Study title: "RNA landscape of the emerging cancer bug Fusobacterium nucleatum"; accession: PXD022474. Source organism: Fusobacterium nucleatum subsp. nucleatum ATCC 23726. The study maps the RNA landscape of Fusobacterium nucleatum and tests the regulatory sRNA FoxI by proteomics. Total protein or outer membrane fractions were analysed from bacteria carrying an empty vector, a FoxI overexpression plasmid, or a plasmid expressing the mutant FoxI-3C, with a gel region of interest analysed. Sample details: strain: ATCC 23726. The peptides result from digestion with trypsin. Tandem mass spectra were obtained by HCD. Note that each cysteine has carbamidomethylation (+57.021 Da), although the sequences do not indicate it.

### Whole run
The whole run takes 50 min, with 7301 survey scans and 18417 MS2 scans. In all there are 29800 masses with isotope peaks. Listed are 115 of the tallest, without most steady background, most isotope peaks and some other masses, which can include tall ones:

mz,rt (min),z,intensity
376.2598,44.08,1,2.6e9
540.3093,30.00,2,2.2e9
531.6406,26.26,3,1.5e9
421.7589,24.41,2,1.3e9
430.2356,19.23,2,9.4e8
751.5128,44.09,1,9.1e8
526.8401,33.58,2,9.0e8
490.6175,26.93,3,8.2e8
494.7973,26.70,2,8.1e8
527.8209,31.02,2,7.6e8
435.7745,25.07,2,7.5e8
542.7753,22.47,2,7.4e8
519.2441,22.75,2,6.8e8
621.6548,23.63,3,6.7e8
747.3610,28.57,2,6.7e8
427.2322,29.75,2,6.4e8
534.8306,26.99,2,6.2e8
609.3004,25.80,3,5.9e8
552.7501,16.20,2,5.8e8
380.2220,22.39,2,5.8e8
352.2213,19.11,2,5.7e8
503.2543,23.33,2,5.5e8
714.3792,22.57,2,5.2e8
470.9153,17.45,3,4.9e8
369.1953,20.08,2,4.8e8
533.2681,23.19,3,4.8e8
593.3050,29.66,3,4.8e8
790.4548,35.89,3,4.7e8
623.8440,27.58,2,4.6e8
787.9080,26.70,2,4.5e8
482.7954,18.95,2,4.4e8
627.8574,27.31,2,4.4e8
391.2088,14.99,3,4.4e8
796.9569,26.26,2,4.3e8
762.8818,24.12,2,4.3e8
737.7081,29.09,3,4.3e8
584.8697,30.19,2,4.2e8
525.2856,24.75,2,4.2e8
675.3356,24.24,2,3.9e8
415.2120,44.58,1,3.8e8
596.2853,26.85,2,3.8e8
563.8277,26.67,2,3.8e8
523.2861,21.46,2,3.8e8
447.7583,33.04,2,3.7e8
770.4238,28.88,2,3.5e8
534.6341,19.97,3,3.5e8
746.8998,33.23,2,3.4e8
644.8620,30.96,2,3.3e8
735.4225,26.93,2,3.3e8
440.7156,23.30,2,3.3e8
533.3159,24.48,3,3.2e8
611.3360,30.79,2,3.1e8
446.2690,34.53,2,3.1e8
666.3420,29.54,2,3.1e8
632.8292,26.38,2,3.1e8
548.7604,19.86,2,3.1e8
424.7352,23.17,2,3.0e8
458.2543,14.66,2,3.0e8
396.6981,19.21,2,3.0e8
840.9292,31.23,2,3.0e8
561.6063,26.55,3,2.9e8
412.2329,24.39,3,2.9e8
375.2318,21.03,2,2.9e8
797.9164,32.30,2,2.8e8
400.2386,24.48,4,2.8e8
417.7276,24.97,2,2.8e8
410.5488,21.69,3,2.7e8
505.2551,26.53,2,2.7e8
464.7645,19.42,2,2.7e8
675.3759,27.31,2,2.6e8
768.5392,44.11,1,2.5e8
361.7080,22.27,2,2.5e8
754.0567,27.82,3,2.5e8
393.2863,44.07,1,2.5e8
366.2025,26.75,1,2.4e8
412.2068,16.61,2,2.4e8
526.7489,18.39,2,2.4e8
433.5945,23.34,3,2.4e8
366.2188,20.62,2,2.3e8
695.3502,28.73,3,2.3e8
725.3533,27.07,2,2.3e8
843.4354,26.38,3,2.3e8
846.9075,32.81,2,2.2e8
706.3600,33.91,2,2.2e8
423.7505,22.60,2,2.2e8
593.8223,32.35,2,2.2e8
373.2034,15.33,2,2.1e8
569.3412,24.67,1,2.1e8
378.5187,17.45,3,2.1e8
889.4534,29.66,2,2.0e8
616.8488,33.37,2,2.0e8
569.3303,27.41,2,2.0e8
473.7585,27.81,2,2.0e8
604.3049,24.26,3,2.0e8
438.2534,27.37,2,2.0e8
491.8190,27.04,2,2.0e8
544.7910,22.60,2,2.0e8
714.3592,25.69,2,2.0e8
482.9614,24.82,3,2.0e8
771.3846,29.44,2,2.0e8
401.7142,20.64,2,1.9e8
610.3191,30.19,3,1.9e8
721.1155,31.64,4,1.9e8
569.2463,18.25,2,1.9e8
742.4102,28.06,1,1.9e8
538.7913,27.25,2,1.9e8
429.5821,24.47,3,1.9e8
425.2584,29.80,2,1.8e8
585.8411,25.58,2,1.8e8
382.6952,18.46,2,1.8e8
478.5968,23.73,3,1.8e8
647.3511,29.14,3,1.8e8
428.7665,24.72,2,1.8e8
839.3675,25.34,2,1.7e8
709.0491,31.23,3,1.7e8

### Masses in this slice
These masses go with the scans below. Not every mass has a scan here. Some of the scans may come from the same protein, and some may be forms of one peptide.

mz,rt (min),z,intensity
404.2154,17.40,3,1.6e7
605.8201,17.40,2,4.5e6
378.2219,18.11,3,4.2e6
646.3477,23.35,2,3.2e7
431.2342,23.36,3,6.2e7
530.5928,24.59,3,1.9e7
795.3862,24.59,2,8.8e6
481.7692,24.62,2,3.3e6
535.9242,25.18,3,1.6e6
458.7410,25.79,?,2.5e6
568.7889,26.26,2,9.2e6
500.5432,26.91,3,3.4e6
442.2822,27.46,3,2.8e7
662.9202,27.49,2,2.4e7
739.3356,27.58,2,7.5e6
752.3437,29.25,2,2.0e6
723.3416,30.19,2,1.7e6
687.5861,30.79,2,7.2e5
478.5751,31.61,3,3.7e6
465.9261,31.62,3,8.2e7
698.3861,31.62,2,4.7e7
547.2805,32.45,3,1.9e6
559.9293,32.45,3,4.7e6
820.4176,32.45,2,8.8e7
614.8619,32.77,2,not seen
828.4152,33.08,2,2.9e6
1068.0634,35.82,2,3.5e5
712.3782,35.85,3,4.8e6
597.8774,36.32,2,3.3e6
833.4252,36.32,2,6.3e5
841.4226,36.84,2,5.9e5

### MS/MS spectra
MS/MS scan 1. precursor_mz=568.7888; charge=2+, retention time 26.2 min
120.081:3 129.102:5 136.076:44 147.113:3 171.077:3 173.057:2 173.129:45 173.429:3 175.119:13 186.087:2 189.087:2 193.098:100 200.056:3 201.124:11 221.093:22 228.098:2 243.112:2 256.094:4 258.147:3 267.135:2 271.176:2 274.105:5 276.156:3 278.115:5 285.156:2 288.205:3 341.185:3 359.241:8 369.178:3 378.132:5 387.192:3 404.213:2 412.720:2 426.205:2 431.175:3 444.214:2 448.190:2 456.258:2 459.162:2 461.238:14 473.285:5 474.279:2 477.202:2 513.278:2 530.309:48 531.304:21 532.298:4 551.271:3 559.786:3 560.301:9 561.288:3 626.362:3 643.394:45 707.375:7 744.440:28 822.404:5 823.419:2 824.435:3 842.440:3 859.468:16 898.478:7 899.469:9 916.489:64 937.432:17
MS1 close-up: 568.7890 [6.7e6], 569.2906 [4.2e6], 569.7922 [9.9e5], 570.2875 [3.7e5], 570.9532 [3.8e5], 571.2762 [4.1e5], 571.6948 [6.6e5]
Sequence: GYGN[Deamidated]TLGNALR
Confidence: 0.99
Other contenders: none
Source protein: DNA-directed RNA polymerase subunit alpha (rpoA, Q8RE44)
Identified fragments:
136.08	immonium Y
173.06	int GN[Deamidated]
175.12	y1
186.09	int NA
193.10	a2
221.09	b2
243.11	int GNA
256.09	int GN[Deamidated]T-18
271.18	y2-17
274.11	int GN[Deamidated]T
278.12	b3
285.16	int LGN
288.21	y2
359.24	y3
387.19	int GN[Deamidated]TL
456.26	y4-17
473.29	y4
513.28	y5-17
530.31	y5
559.79	p-18(2+)
626.36	y6-17
643.39	y6
744.44	y7
842.44	y8-17
859.47	y8
898.48	y9-18
899.47	y9-17
916.49	y9

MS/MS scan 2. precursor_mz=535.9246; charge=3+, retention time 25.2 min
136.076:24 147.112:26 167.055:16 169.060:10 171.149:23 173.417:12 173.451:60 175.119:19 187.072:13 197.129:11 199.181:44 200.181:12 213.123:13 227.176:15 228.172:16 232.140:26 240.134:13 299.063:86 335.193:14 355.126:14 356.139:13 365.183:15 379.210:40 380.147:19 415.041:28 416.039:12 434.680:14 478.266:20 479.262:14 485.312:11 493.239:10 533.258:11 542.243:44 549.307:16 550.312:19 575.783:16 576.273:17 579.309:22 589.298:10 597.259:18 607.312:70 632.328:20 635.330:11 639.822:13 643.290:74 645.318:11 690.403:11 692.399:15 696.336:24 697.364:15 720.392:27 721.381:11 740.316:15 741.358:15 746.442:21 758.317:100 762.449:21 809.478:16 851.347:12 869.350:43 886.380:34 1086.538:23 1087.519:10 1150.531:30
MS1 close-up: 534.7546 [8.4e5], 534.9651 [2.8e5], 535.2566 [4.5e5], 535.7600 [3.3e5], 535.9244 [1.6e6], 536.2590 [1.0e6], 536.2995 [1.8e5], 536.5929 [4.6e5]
Sequence: KVSYEIQDTM[Dioxidation]FGR
Confidence: 0.90
Other contenders: none
Source protein: DNA-directed RNA polymerase subunit alpha (rpoA, Q8RE44)
Identified fragments:
136.08	immonium Y
175.12	y1
228.17	b2
232.14	y2
379.21	y3
380.15	int SYE
434.68	y7-18(2+)
478.27	b4
542.24	y4
589.30	b5-18
607.31	b5
643.29	y5
692.40	a6
720.39	b6
740.32	y6-18
758.32	y6
869.35	y7-17
886.38	y7

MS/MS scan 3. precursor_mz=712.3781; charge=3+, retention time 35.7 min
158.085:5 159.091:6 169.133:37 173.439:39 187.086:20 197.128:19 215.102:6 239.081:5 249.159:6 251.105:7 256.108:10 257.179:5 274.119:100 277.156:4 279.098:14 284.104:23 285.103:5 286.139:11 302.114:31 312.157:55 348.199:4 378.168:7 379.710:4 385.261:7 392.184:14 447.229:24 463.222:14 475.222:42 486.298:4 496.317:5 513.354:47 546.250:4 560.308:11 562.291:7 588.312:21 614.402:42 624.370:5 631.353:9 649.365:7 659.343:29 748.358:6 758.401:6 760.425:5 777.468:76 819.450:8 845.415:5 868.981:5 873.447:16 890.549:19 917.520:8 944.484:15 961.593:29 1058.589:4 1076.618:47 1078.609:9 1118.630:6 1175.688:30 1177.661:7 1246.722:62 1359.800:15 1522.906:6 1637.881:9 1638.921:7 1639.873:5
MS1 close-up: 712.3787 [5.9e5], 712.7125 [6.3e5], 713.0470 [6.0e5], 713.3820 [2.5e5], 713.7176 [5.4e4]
Sequence: DWPVDYIAVDAIYTPIRK
Confidence: 0.99
Other contenders: none
Source protein: DNA-directed RNA polymerase subunit alpha (rpoA, Q8RE44)
Identified fragments:
159.09	immonium W
169.13	int PV-28
197.13	int PV
215.10	int VD
249.16	int YI-28
251.11	int DY-28
257.18	y4(2+)
274.12	a2
277.16	int YI
279.10	int DY
284.10	b2-18
286.14	int AVD
302.11	b2
312.16	int PVD
378.17	int VDY
392.18	int DYI
463.22	int DYIA
475.22	int PVDY
496.32	y4-17
513.35	y4
614.40	y5
659.34	int PVDYIA
760.43	y6-17
777.47	y6
819.45	y14(2+)
868.98	y15(2+)
890.55	y7
917.52	y16(2+)
961.59	y8
1058.59	y9-18
1076.62	y9
1175.69	y10
1246.72	y11
1359.80	y12
1637.88	y14

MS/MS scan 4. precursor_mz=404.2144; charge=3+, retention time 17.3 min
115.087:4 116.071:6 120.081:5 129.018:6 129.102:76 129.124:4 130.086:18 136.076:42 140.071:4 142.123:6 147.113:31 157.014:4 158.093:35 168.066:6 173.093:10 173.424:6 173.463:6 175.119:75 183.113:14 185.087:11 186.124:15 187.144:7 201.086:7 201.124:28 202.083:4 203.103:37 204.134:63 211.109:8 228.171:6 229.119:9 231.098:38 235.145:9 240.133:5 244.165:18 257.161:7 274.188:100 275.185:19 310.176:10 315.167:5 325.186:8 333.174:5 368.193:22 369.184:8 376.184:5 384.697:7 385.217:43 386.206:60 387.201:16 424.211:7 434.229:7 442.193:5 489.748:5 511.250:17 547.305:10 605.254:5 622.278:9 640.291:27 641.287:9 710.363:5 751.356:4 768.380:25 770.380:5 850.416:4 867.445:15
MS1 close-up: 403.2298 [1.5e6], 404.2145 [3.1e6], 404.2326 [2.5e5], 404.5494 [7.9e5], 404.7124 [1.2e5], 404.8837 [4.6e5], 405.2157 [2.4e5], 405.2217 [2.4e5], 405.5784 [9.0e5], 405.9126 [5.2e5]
Sequence: ITEVKESNYK
Confidence: 0.99
Other contenders: none
Source protein: DNA-directed RNA polymerase subunit alpha (rpoA, Q8RE44)
Identified fragments:
129.10	y1-18
130.09	y1-17
136.08	immonium Y
147.11	y1
187.14	a2
310.18	y2
376.18	y6-17(2+)
384.70	y6(2+)
424.21	y3
434.23	y7(2+)
489.75	y8-18(2+)
511.25	y4
622.28	y5-18
640.29	y5
751.36	y6-17
768.38	y6
770.38	b7-17
850.42	y7-17
867.45	y7

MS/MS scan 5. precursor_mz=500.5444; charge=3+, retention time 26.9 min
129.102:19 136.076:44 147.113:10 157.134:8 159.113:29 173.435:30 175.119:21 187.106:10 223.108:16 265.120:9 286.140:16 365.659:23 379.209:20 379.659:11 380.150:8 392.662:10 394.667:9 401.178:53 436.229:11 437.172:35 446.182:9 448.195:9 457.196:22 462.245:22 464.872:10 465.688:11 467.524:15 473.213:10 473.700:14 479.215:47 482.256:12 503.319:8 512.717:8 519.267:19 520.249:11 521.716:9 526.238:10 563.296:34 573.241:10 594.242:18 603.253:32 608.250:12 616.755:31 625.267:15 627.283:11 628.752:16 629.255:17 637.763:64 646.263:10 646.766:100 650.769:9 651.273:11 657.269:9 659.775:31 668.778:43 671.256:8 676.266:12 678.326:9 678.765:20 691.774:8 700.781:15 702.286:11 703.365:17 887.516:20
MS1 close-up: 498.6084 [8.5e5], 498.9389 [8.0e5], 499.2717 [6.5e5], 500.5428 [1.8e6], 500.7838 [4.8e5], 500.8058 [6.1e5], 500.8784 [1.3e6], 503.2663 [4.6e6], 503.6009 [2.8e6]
Sequence: VSYEIQDTM[Oxidation]FGR plus a calcium ion in place of two protons (+37.947 Da), site not determined
Confidence: 0.35
Other contenders: none
Source protein: DNA-directed RNA polymerase subunit alpha (rpoA, Q8RE44), if the peptide is right
Identified fragments:
136.08	immonium Y
159.11	a2
175.12	y1
187.11	b2
379.21	y3
462.25	y4-64
526.24	y4
563.30	y5-64
627.28	y5
657.27	y10(2+)
668.78	y11-64(2+)
691.77	y11-18(2+)
700.78	y11(2+)

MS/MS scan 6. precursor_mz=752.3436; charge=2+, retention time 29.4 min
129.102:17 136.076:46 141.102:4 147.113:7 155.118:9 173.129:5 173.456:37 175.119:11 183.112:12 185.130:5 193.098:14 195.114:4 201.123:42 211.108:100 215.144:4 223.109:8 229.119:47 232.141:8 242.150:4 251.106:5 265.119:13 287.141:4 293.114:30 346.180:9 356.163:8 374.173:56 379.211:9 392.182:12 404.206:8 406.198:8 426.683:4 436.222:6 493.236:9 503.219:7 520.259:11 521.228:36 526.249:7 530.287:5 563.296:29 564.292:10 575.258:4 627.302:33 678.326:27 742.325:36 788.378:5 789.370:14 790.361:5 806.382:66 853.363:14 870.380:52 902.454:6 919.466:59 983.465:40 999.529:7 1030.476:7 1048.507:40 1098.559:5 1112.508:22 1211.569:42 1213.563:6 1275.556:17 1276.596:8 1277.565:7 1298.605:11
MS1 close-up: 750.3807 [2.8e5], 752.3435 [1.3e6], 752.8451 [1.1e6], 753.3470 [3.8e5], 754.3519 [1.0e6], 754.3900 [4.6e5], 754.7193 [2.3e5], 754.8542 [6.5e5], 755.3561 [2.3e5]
Against scan 2, this peptide measures about 102.08 Da lighter. Recurring here: that scan's y1, y2 and y3.
Sequence: [Acetyl]-VSYEIQDTM[Oxidation]FGR
Confidence: 0.85
Other contenders: none
Source protein: DNA-directed RNA polymerase subunit alpha (rpoA, Q8RE44)
Identified fragments:
136.08	immonium Y
175.12	y1
201.12	a2
211.11	b2-18
223.11	int SY-28
229.12	b2
232.14	y2
242.15	int IQ
251.11	int SY
265.12	int YE-28
293.11	int YE
374.17	b3-18
379.21	y3
392.18	b3
406.20	int YEI
426.68	y7-18(2+)
503.22	b4-18
521.23	b4
526.25	y4
563.30	y5-64
627.30	y5
678.33	y6-64
742.33	y6
806.38	y7-64
853.36	y7-17
870.38	y7
919.47	y8-64
983.47	y8
1048.51	y9-64
1112.51	y9
1211.57	y10-64
1275.56	y10
1298.61	y11-64

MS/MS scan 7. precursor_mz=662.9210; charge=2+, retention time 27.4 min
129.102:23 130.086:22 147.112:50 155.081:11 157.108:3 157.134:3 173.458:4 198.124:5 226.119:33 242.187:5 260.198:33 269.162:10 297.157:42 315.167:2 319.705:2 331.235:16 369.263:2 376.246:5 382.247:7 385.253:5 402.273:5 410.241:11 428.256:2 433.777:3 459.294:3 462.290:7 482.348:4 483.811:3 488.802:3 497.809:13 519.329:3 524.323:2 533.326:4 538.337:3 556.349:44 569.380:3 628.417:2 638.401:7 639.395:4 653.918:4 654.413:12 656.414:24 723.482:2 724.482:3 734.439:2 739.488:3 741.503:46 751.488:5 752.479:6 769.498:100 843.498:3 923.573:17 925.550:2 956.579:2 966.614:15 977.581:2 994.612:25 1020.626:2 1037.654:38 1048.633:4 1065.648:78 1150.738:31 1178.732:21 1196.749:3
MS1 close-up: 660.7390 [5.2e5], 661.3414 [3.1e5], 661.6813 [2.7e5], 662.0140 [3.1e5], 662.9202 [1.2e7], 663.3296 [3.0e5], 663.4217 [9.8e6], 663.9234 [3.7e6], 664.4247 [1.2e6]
Sequence: RVLLSSIPGAAIK
Confidence: 0.99
Other contenders: none
Source protein: DNA-directed RNA polymerase subunit alpha (rpoA, Q8RE44)
Identified fragments:
129.10	y1-18
130.09	y1-17
147.11	y1
155.08	int PG
226.12	int PGA
242.19	y2-18
260.20	y2
297.16	int PGAA
319.71	b6-18(2+)
331.24	y3
369.26	b3
376.25	b7-18(2+)
385.25	b7(2+)
402.27	y4
410.24	int PGAAI
433.78	b8(2+)
459.29	y5
462.29	b9(2+)
482.35	b4
488.80	b10-18(2+)
497.81	b10(2+)
524.32	b11-18(2+)
533.33	b11(2+)
556.35	y6
569.38	b5
628.42	a6
638.40	b6-18
653.92	p-18(2+)
654.41	p-17(2+)
656.41	b6
741.50	a7
751.49	b7-18
769.50	b7
843.50	y9
923.57	b9
956.58	y10
966.61	a10
977.58	b10-17
994.61	b10
1037.65	a11
1065.65	b11
1150.74	a12
1178.73	b12

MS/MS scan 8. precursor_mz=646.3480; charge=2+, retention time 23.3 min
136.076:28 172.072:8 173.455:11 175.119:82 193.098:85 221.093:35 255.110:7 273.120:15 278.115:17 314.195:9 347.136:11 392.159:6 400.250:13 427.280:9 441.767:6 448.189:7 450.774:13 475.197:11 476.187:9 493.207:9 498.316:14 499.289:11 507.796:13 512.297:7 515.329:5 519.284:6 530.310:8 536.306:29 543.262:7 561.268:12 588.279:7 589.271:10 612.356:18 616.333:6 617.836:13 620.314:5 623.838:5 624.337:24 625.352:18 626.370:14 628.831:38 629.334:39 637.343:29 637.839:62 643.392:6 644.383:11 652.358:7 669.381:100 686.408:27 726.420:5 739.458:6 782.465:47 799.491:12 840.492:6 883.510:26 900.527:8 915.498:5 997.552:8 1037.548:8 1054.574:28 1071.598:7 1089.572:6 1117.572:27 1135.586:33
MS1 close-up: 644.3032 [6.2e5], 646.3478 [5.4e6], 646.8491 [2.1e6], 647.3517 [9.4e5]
Compared with scan 1, this peptide measures about 155.12 Da heavier. Recurring here: scan 1's b2, b3 and y1. Shifted by that mass: scan 1's y9 to 1071.60 (y10 here).
Sequence: GYGNTLGNALRR
Confidence: 0.99
Other contenders: none
Source protein: DNA-directed RNA polymerase subunit alpha (rpoA, Q8RE44)
Identified fragments:
136.08	immonium Y
172.07	int GN
175.12	y1
193.10	a2
221.09	b2
255.11	int GNT-18
273.12	int GNT
278.12	b3
314.20	y2-17
392.16	b4
400.25	y7(2+)
427.28	y3-17
441.77	y8-18(2+)
450.77	y8(2+)
475.20	b5-18
493.21	b5
498.32	y4-17
499.29	y9-17(2+)
507.80	y9(2+)
536.31	y10(2+)
588.28	b6-18
589.27	b6-17
612.36	y5-17
617.84	y11(2+)
637.34	p-18(2+)
637.84	p-17(2+)
669.38	y6-17
686.41	y6
782.47	y7-17
799.49	y7
883.51	y8-17
900.53	y8
997.55	y9-17
1054.57	y10-17
1071.60	y10
1117.57	b11

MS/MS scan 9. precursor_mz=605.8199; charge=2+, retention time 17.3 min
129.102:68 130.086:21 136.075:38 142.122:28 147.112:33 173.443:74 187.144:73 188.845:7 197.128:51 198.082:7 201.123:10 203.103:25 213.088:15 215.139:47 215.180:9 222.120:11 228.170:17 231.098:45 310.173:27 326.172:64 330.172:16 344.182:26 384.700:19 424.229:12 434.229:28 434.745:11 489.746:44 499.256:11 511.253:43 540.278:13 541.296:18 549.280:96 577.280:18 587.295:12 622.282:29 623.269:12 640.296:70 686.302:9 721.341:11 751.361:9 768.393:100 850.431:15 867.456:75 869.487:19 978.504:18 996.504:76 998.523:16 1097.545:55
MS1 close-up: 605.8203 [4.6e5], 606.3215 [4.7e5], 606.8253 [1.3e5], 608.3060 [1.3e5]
Same neutral mass as scan 4, in a different charge state and at about the same time. Recurring here: scan 4's y1, y2, y4, y5, y6, y6(2+), y7 and y7(2+).
Sequence: ITEVKESNYK
Confidence: 0.99
Other contenders: none
Source protein: DNA-directed RNA polymerase subunit alpha (rpoA, Q8RE44)
Identified fragments:
129.10	y1-18
130.09	y1-17
136.08	immonium Y
147.11	y1
187.14	a2
197.13	b2-18
203.10	int TE-28
213.09	int TE-18
215.14	b2
228.17	int VK
231.10	int TE
310.17	y2
326.17	b3-18
344.18	b3
384.70	y6(2+)
434.23	y7(2+)
489.75	y8-18(2+)
511.25	y4
540.28	y9-18(2+)
549.28	y9(2+)
622.28	y5-18
623.27	y5-17
640.30	y5
751.36	y6-17
768.39	y6
850.43	y7-17
867.46	y7
978.50	y8-18
996.50	y8
1097.55	y9

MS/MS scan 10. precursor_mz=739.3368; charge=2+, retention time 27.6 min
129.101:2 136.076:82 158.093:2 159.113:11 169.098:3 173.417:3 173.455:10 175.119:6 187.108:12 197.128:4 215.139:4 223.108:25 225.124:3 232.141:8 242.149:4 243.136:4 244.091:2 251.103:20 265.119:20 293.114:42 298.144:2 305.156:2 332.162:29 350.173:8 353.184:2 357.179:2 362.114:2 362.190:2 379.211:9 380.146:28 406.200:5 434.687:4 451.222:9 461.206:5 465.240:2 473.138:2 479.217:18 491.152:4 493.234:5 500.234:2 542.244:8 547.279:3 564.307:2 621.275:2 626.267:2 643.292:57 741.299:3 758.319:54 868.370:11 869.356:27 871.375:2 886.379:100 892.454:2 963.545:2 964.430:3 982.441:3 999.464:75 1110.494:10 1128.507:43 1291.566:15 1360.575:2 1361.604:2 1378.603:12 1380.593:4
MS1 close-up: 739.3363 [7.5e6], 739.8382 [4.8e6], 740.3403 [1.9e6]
Relative to scan 2, this peptide measures about 128.09 Da lighter. Shared peaks include scan 2's y1, y2, y3, y4, y5, y6 and y7. Moved by the same mass: that scan's b4 to 350.17 (b3 here), b5 to 479.22 (b4 here).
Sequence: VSYEIQDTM[Dioxidation]FGR
Confidence: 0.90
Other contenders: none
Source protein: DNA-directed RNA polymerase subunit alpha (rpoA, Q8RE44)
Identified fragments:
136.08	immonium Y
158.09	y1-17
159.11	a2
169.10	b2-18
175.12	y1
187.11	b2
215.14	int EI-28
223.11	int SY-28
225.12	int EI-18
232.14	y2
242.15	int IQ
243.14	int EI
251.10	int SY
265.12	int YE-28
293.11	int YE
332.16	b3-18
350.17	b3
357.18	int IQD
379.21	y3
380.15	int SYE
406.20	int YEI
434.69	y7-18(2+)
451.22	a4
461.21	b4-18
479.22	b4
493.23	int SYEI
500.23	y8(2+)
542.24	y4
626.27	y5-17
643.29	y5
741.30	y6-17
758.32	y6
868.37	y7-18
869.36	y7-17
886.38	y7
982.44	y8-17
999.46	y8
1110.49	y9-18
1128.51	y9
1291.57	y10
1378.60	y11

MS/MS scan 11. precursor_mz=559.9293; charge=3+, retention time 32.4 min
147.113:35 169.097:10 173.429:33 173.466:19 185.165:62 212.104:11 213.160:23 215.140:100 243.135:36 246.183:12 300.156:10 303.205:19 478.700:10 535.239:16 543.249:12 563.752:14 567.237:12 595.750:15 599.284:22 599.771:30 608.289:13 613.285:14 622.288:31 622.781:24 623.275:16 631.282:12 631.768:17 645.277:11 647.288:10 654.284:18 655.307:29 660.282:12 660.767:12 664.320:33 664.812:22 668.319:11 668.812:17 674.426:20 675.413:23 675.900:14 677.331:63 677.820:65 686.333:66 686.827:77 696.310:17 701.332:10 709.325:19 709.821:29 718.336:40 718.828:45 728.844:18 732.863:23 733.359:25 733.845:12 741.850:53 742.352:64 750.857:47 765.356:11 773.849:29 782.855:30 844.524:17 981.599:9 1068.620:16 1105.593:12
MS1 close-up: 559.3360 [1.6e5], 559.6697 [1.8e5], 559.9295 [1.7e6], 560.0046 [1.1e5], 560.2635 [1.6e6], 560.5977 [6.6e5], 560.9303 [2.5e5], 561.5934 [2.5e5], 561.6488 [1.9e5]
Sequence: unidentified

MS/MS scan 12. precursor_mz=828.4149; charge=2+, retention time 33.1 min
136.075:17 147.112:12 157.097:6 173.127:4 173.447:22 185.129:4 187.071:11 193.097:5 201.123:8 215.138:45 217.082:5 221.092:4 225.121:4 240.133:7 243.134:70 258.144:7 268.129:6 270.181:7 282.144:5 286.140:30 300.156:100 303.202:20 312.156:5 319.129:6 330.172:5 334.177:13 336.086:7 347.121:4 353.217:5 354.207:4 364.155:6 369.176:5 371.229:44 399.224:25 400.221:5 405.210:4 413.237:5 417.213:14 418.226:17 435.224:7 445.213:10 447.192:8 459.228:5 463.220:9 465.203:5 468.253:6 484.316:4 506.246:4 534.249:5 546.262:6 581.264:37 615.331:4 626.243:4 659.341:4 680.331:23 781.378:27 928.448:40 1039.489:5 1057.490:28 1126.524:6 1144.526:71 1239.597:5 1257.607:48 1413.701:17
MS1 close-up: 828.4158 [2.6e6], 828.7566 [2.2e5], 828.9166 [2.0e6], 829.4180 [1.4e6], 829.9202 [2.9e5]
Sequence: IEGVLSEFTVM[Dioxidation]DGVK
Confidence: 0.90
Other contenders: none
Source protein: DNA-directed RNA polymerase subunit alpha (rpoA, Q8RE44)
Identified fragments:
147.11	y1
157.10	int GV
187.07	int EG
201.12	int LS
215.14	a2
217.08	int SE
225.12	b2-18
243.13	b2
268.13	int EGV-18
270.18	int GVL
282.14	b3-18
286.14	int EGV
300.16	b3
303.20	y3
336.09	int M[Dioxidation]DG
364.16	int TVM[Dioxidation]
371.23	a4
399.22	b4
400.22	y4-18
418.23	y4
581.26	y5
680.33	y6
781.38	y7
928.45	y8
1039.49	y9-18
1057.49	y9
1126.52	y10-18
1144.53	y10
1239.60	y11-18
1257.61	y11
1413.70	y13

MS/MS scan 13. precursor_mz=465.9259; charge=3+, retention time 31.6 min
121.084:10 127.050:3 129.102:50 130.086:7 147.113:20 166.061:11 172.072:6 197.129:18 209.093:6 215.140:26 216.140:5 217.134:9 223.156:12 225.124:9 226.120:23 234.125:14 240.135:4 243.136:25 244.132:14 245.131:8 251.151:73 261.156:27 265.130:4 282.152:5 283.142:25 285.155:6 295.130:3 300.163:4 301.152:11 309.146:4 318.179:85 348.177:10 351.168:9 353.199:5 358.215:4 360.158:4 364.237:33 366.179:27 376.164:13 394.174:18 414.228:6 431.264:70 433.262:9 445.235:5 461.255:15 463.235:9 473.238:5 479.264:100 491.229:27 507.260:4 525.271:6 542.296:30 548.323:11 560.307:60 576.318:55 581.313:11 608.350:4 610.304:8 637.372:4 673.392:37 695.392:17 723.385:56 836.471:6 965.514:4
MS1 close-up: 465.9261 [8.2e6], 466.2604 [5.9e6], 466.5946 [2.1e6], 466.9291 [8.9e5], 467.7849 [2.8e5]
Sequence: LHLDPFLEIGNK
Confidence: 0.99
Other contenders: none
Source protein: DNA-directed RNA polymerase subunit alpha (rpoA, Q8RE44)
Identified fragments:
129.10	y1-18
130.09	y1-17
147.11	y1
172.07	int GN
215.14	int LE-28
217.13	int PF-28
223.16	a2
225.12	int LE-18
240.14	b4(2+)
243.14	int LE
244.13	y2-17
245.13	int PF
251.15	b2
261.16	y2
285.16	int IGN
301.15	y3-17
318.18	y3
358.22	int PFL
360.16	int DPF
364.24	b3
366.18	int HLD
431.26	y4
461.26	b4-18
463.24	int HLDP
479.26	b4
542.30	y5-18
548.32	a5
560.31	y5
576.32	b5
673.39	y6
695.39	a6
723.39	b6
836.47	b7
965.51	b8

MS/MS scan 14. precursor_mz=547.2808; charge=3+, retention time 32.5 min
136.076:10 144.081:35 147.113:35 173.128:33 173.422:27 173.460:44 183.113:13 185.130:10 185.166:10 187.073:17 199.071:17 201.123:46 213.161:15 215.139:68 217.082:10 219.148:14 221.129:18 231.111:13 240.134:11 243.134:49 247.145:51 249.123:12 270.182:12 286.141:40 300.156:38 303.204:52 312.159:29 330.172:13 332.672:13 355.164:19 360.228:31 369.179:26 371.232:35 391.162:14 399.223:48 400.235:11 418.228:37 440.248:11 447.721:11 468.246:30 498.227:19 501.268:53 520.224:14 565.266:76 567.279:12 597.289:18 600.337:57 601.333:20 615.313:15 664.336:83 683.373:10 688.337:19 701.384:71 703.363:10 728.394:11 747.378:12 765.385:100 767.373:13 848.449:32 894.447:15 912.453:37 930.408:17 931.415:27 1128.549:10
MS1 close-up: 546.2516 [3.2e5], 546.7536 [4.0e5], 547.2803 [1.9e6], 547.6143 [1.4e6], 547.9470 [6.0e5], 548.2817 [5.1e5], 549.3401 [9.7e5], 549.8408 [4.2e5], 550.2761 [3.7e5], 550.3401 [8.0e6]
Relative to scan 12, the neutral mass is about 15.99 Da lighter. Recurring here: scan 12's b2, b3, b4, y1, y3 and y4. Moved by the same mass: that scan's y5 to 565.27, y6 to 664.34, y7 to 765.39, y8 to 912.45.
Sequence: IEGVLSEFTVM[Oxidation]DGVK
Confidence: 0.99
Other contenders: none
Source protein: DNA-directed RNA polymerase subunit alpha (rpoA, Q8RE44)
Identified fragments:
147.11	y1
215.14	a2
243.13	b2
270.18	int GVL
286.14	int EGV
300.16	b3
303.20	y3
332.67	y6(2+)
371.23	a4
399.22	b4
418.23	y4
447.72	y8-18(2+)
501.27	y5-64
565.27	y5
600.34	y6-64
664.34	y6
701.38	y7-64
747.38	y7-18
765.39	y7
848.45	y8-64
894.45	y8-18
912.45	y8

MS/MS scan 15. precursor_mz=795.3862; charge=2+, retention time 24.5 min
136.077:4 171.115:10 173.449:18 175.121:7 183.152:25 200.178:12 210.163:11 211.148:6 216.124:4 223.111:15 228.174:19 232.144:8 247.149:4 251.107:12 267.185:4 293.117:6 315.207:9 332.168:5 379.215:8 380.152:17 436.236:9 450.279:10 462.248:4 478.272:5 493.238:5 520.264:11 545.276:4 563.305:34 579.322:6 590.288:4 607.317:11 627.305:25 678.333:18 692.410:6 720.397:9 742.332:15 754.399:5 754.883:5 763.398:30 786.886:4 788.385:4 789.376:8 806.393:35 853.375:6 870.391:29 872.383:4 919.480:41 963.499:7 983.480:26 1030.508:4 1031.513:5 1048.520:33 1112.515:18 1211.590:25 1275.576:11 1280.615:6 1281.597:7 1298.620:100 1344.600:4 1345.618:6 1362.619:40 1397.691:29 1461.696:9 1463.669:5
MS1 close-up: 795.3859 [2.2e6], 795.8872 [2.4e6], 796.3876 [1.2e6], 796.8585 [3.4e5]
Compared with scan 2, this peptide measures about 15.99 Da lighter. Shared peaks include that scan's b2, b4, b5, b6, y1, y2 and y3. Shifted by that mass: scan 2's y5 to 627.31, y6 to 742.33, y7 to 870.39.
Sequence: KVSYEIQDTM[Oxidation]FGR
Confidence: 0.99
Other contenders: none
Source protein: DNA-directed RNA polymerase subunit alpha (rpoA, Q8RE44)
Identified fragments:
136.08	immonium Y
175.12	y1
200.18	a2
210.16	b2-18
211.15	b2-17
228.17	b2
232.14	y2
315.21	b3
379.22	y3
380.15	int SYE
450.28	a4
478.27	b4
493.24	int SYEI
563.31	y5-64
579.32	a5
590.29	b5-17
607.32	b5
627.31	y5
678.33	y6-64
692.41	a6
720.40	b6
742.33	y6
763.40	p-64(2+)
786.89	p-17(2+)
806.39	y7-64
870.39	y7
919.48	y8-64
963.50	b8
983.48	y8
1048.52	y9-64
1112.52	y9
1211.59	b10
1275.58	y10
1298.62	y11-64
1344.60	y11-18
1362.62	y11
1397.69	y12-64
1461.70	y12

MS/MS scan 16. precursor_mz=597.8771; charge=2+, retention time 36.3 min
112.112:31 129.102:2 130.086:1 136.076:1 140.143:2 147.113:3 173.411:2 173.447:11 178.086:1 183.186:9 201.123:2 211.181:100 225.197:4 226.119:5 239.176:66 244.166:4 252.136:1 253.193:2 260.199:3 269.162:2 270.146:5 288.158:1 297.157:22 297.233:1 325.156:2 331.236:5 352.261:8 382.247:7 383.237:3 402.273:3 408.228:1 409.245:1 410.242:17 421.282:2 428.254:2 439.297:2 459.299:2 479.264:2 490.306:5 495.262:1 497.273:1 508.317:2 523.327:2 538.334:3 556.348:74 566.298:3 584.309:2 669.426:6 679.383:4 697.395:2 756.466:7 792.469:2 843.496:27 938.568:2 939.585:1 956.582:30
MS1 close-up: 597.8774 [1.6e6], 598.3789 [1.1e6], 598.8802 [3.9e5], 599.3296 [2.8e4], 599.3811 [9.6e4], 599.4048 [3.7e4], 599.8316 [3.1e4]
Compared with scan 7, this peptide measures about 130.09 Da lighter. The peaks in common include that scan's y1, y2, y3, y4, y5, y6, y9 and y10. Moved by the same mass: scan 7's b3 to 239.18 (b2 here), b4 to 352.26 (b3 here), b5 to 439.30 (b4 here).
Sequence: [Delta:H(2)C(2)]-VLLSSIPGAAIK
Confidence: 0.85
Other contenders: none
Source protein: DNA-directed RNA polymerase subunit alpha (rpoA, Q8RE44)
Identified fragments:
129.10	y1-18
130.09	y1-17
147.11	y1
201.12	int LS
211.18	a2
226.12	int PGA
239.18	b2
260.20	y2
270.15	int LSS-18
288.16	int LSS
297.16	int PGAA
331.24	y3
352.26	b3
402.27	y4
410.24	int PGAAI
421.28	b4-18
439.30	b4
459.30	y5
508.32	b5-18
556.35	y6
756.47	y8
843.50	y9
938.57	y10-18
956.58	y10

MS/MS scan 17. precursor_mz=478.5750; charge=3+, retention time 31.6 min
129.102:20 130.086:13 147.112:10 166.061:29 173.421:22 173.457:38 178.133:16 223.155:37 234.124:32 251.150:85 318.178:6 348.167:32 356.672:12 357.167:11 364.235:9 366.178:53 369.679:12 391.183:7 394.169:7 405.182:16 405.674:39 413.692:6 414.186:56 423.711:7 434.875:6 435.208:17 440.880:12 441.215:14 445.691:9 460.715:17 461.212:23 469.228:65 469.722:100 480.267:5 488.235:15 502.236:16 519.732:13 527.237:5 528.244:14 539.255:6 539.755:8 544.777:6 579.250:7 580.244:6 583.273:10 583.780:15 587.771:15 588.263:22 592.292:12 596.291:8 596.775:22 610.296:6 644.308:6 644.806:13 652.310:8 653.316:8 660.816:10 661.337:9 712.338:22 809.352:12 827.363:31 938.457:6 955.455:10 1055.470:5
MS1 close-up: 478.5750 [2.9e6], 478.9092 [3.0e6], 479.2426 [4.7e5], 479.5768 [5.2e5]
Compared with scan 13, the neutral mass is about 37.95 Da heavier. The peaks in common include scan 13's b2, b3, y1 and y3.
Sequence: LHLDPFLEIGNK with a calcium ion in place of two protons (+37.947 Da) (unlocalised)
Confidence: 0.90
Other contenders: none
Source protein: DNA-directed RNA polymerase subunit alpha (rpoA, Q8RE44)
Identified fragments:
129.10	y1-18
130.09	y1-17
147.11	y1
223.16	a2
251.15	b2
318.18	y3
364.24	b3
366.18	int HLD
394.17	int LE[Cation:Ca]I
440.88	y11(3+)
441.22	y11(3+) isotope
469.23	y8-18(2+)
469.72	y8-17(2+)
502.24	b8(2+)
527.24	y9-17(2+)
580.24	y5-18
583.78	y10-17(2+)
592.29	y10(2+)
644.31	b11(2+)
652.31	y11-17(2+)
660.82	y11(2+)
955.46	y8

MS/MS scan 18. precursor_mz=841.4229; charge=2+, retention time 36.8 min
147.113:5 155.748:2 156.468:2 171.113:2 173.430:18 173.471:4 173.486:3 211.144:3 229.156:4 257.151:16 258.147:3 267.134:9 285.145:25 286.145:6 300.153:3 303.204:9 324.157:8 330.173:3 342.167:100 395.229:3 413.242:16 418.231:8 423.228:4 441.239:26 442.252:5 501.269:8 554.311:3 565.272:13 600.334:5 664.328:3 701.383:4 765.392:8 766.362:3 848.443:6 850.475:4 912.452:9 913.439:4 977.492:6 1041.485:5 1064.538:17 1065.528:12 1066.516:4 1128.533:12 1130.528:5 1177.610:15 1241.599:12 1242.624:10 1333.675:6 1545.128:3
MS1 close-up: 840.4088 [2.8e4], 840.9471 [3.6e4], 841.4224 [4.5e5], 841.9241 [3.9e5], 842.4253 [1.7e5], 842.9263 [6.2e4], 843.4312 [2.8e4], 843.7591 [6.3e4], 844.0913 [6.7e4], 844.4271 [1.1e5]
Relative to scan 14, the neutral mass is about 42.01 Da heavier. The peaks in common include that scan's y1, y3, y4, y5, y6, y7 and y8. Moved by the same mass: that scan's b2 to 285.15, b3 to 342.17, b4 to 441.24.
Sequence: [Acetyl]-IEGVLSEFTVM[Oxidation]DGVK
Confidence: 0.85
Other contenders: none
Source protein: DNA-directed RNA polymerase subunit alpha (rpoA, Q8RE44)
Identified fragments:
147.11	y1
229.16	y2-17
257.15	a2
267.13	b2-18
285.15	b2
303.20	y3
324.16	b3-18
342.17	b3
413.24	a4
418.23	y4
423.23	b4-18
441.24	b4
501.27	y5-64
554.31	b5
565.27	y5
600.33	y6-64
664.33	y6
701.38	y7-64
765.39	y7
912.45	y8
977.49	y9-64
1041.49	y9
1128.53	y10
1177.61	y11-64
1241.60	y11

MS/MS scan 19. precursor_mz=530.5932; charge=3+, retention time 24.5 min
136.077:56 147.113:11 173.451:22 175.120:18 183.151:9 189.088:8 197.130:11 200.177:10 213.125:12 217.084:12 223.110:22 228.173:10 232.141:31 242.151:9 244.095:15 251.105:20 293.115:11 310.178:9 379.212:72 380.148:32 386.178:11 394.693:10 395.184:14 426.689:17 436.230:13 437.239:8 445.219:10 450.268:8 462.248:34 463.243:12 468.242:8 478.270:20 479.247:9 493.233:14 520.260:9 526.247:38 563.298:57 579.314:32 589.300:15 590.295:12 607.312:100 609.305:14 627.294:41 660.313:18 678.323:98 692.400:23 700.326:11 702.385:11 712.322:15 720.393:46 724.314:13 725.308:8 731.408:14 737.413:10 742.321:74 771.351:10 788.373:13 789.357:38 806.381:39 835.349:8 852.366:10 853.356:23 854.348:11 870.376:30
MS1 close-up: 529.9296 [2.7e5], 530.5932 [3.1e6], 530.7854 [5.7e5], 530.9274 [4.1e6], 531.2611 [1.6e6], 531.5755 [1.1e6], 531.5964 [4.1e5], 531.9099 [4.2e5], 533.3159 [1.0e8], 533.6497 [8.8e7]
The same neutral mass as scan 15, at another charge and at about the same time. Shared peaks include that scan's b5, b6, y1, y2, y3, y5, y6 and y7.
Sequence: KVSYEIQDTM[Oxidation]FGR
Confidence: 0.99
Other contenders: none
Source protein: DNA-directed RNA polymerase subunit alpha (rpoA, Q8RE44)
Identified fragments:
136.08	immonium Y
175.12	y1
189.09	int DT-28
200.18	a2
217.08	int DT
223.11	int SY-28
228.17	b2
232.14	y2
242.15	int IQ
244.10	int QD
251.11	int SY
293.12	int YE
379.21	y3
380.15	int SYE
426.69	y7-18(2+)
462.25	y4-64
478.27	b4
493.23	int SYEI
526.25	y4
563.30	y5-64
579.31	a5
589.30	b5-18
590.30	b5-17
607.31	b5
627.29	y5
678.32	y6-64
692.40	a6
702.39	b6-18
720.39	b6
724.31	y6-18
725.31	y6-17
742.32	y6
806.38	y7-64
852.37	y7-18
853.36	y7-17
870.38	y7

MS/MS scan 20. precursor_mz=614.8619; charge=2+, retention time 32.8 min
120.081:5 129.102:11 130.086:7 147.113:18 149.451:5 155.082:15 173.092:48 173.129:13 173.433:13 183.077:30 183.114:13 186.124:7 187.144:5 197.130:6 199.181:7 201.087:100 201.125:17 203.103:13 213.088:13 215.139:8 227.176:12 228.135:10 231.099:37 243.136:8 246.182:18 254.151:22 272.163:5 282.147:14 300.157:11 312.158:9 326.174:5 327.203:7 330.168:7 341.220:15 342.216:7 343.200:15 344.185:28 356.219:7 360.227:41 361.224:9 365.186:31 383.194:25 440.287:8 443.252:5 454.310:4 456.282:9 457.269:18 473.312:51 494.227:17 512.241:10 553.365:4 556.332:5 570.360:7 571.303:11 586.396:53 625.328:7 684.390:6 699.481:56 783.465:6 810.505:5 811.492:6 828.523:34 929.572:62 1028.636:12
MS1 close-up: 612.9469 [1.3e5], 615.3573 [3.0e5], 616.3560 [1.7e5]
Sequence: EAVTEIILNVK
Confidence: 0.99
Other contenders: none
Source protein: DNA-directed RNA polymerase subunit alpha (rpoA, Q8RE44)
Identified fragments:
129.10	y1-18
130.09	y1-17
147.11	y1
173.09	a2
173.13	int VT-28
183.08	b2-18
183.11	int VT-18
199.18	int II-28
201.09	b2
201.13	int VT
203.10	int TE-28
213.09	int TE-18
215.14	int EI-28
227.18	int II
228.14	int LN
231.10	int TE
243.14	int EI
246.18	y2
272.16	a3
282.15	b3-18
300.16	b3
312.16	int VTE-18
326.17	int TEI-18
327.20	int LNV
330.17	int VTE
341.22	int ILN
342.22	y3-18
343.20	y3-17
344.19	int TEI
356.22	int EII
360.23	y3
383.19	b4-18
440.29	int ILNV
443.25	int VTEI
456.28	y4-17
457.27	int TEII
473.31	y4
512.24	b5-18
586.40	y5
625.33	b6-18
699.48	y6
810.51	y7-18
811.49	y7-17
828.52	y7
929.57	y8
1028.64	y9

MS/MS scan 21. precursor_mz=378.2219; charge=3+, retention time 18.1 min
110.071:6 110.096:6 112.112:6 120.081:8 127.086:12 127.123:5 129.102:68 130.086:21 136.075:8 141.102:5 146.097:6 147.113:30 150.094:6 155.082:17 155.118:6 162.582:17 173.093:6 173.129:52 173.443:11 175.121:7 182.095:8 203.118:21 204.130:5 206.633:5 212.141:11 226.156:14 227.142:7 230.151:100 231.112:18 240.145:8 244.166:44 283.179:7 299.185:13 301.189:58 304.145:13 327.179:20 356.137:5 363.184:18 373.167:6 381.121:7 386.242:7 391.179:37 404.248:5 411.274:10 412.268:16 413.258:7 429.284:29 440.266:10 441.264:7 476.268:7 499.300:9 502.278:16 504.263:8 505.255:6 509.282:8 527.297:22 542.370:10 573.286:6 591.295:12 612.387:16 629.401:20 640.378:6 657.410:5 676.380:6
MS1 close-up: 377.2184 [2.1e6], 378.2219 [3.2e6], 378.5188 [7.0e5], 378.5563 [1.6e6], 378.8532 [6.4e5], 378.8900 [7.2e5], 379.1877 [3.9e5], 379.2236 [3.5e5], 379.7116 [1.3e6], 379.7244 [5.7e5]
Sequence: RM[Oxidation]SLSIKGPK
Confidence: 0.99
Other contenders: none
Source protein: DNA-directed RNA polymerase subunit alpha (rpoA, Q8RE44)
Identified fragments:
129.10	y1-18
130.09	y1-17
147.11	y1
206.63	y4-17(2+)
226.16	y2-18
227.14	y2-17
240.15	b2-64
244.17	y2
283.18	y3-18
301.19	y3
304.15	b2
327.18	b3-64
363.18	a3
373.17	b3-18
386.24	int SIKG
391.18	b3
411.27	y4-18
429.28	y4
440.27	b4-64
476.27	a4
504.26	b4
527.30	b5-64
542.37	y5
573.29	b5-18
591.30	b5
629.40	y6
640.38	b6-64

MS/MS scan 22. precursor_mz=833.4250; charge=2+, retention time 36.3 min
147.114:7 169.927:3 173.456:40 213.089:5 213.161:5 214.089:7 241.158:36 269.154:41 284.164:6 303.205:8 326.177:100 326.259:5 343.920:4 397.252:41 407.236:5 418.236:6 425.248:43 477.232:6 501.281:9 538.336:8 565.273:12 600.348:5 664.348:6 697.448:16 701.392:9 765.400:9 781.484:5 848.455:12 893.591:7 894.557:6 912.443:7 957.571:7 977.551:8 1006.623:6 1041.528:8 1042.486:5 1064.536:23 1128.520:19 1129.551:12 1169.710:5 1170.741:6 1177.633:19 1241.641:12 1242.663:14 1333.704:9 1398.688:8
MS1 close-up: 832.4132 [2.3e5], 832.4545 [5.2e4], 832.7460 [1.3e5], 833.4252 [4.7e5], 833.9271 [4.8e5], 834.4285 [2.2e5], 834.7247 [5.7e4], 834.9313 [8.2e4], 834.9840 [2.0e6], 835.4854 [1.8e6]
Against scan 14, this peptide measures about 26.01 Da heavier. Shared peaks include scan 14's y1, y3, y4, y5, y6, y7 and y8. Moved by the same mass: that scan's b2 to 269.15, b3 to 326.18, b4 to 425.25.
Sequence: [Delta:H(2)C(2)]-IEGVLSEFTVM[Oxidation]DGVK
Confidence: 0.90
Other contenders: none
Source protein: DNA-directed RNA polymerase subunit alpha (rpoA, Q8RE44)
Identified fragments:
147.11	y1
213.16	int VL
241.16	a2
269.15	b2
303.21	y3
326.18	b3
397.25	a4
407.24	b4-18
418.24	y4
425.25	b4
538.34	b5
565.27	y5
664.35	y6
701.39	y7-64
765.40	y7
912.44	y8
1064.54	y10-64
1128.52	y10
1177.63	y11-64
1241.64	y11

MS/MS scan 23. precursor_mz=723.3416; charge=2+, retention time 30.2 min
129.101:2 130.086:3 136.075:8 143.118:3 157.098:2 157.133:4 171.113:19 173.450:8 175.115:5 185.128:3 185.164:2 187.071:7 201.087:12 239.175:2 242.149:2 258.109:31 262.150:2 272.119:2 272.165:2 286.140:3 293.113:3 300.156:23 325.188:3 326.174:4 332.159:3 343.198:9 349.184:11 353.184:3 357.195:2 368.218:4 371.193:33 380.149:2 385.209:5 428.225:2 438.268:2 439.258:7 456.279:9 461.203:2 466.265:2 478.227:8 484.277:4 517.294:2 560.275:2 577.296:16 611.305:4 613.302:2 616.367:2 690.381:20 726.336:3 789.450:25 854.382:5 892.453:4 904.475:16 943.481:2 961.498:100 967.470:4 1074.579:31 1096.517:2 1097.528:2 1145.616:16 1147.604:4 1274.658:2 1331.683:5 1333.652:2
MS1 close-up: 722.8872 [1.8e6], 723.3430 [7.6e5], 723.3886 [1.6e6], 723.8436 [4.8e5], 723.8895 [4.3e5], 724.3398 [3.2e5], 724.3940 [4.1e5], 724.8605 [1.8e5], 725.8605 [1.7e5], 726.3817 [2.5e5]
Against scan 10, the neutral mass is about 31.99 Da lighter. Moved by the same mass: scan 10's y5 to 611.31, y6 to 726.34, y7 to 854.38, y8 to 967.47, y9 to 1096.52.
Sequence: VSYEIQDTMFGR
Confidence: 0.90
Other contenders: none
Source protein: DNA-directed RNA polymerase subunit alpha (rpoA, Q8RE44)
Identified fragments:
136.08	immonium Y
332.16	b3-18
461.20	b4-18
611.31	y5
726.34	y6
854.38	y7
967.47	y8
1096.52	y9
1097.53	y9 isotope
Likely also present: LGEAIGDVIVESSR, charge 2, m/z 722.89; its peaks: b2 171.11, b3 300.16, y3 349.18, b4 371.19, y4 478.23, b5 484.28, y5 577.30, y6 690.38, y7 789.45, y8 904.48, y9 961.50, y10 1074.58, y13 1331.68

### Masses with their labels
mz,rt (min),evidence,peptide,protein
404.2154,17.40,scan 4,ITEVKESNYK,rpoA
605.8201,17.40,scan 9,ITEVKESNYK,rpoA
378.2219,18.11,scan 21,RM[Oxidation]SLSIKGPK,rpoA
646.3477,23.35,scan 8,GYGNTLGNALRR,rpoA
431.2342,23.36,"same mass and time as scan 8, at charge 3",GYGNTLGNALRR,rpoA
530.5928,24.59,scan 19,KVSYEIQDTM[Oxidation]FGR,rpoA
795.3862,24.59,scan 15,KVSYEIQDTM[Oxidation]FGR,rpoA
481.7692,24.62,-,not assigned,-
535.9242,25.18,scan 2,KVSYEIQDTM[Dioxidation]FGR,rpoA
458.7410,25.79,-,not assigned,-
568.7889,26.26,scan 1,GYGN[Deamidated]TLGNALR,rpoA
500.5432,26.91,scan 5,VSYEIQDTM[Oxidation]FGR with a calcium ion in place of two protons (+37.947 Da) (unlocalised) (only a guess),"rpoA, if the peptide is right"
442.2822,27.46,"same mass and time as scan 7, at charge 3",RVLLSSIPGAAIK,rpoA
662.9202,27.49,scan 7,RVLLSSIPGAAIK,rpoA
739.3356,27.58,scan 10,VSYEIQDTM[Dioxidation]FGR,rpoA
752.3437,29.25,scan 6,[Acetyl]-VSYEIQDTM[Oxidation]FGR,rpoA
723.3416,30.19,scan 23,VSYEIQDTMFGR,rpoA
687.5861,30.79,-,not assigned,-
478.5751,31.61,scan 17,LHLDPFLEIGNK + a calcium ion in place of two protons (+37.947 Da) (site open),rpoA
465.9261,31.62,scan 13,LHLDPFLEIGNK,rpoA
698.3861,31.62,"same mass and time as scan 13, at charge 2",LHLDPFLEIGNK,rpoA
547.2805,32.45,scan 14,IEGVLSEFTVM[Oxidation]DGVK,rpoA
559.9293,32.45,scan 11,not assigned,-
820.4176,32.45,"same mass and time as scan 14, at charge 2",IEGVLSEFTVM[Oxidation]DGVK,rpoA
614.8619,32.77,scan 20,EAVTEIILNVK,rpoA
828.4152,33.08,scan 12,IEGVLSEFTVM[Dioxidation]DGVK,rpoA
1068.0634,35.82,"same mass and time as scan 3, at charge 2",DWPVDYIAVDAIYTPIRK,rpoA
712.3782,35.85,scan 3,DWPVDYIAVDAIYTPIRK,rpoA
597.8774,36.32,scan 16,[Delta:H(2)C(2)]-VLLSSIPGAAIK,rpoA
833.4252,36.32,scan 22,[Delta:H(2)C(2)]-IEGVLSEFTVM[Oxidation]DGVK,rpoA
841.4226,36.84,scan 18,[Acetyl]-IEGVLSEFTVM[Oxidation]DGVK,rpoA

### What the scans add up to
- Scans 1, 2, 3, 4, 6, 7, 8, 9, 10, 12, 13, 14, 15, 16, 17, 18, 19, 20, 21, 22 and 23: 12 peptides of DNA-directed RNA polymerase subunit alpha (rpoA, Q8RE44). These scans cover residues 13-22, 33-56, 60-85, 98-107, 160-189 and 221-232 of its 326 residues. Scan 5 may belong here too.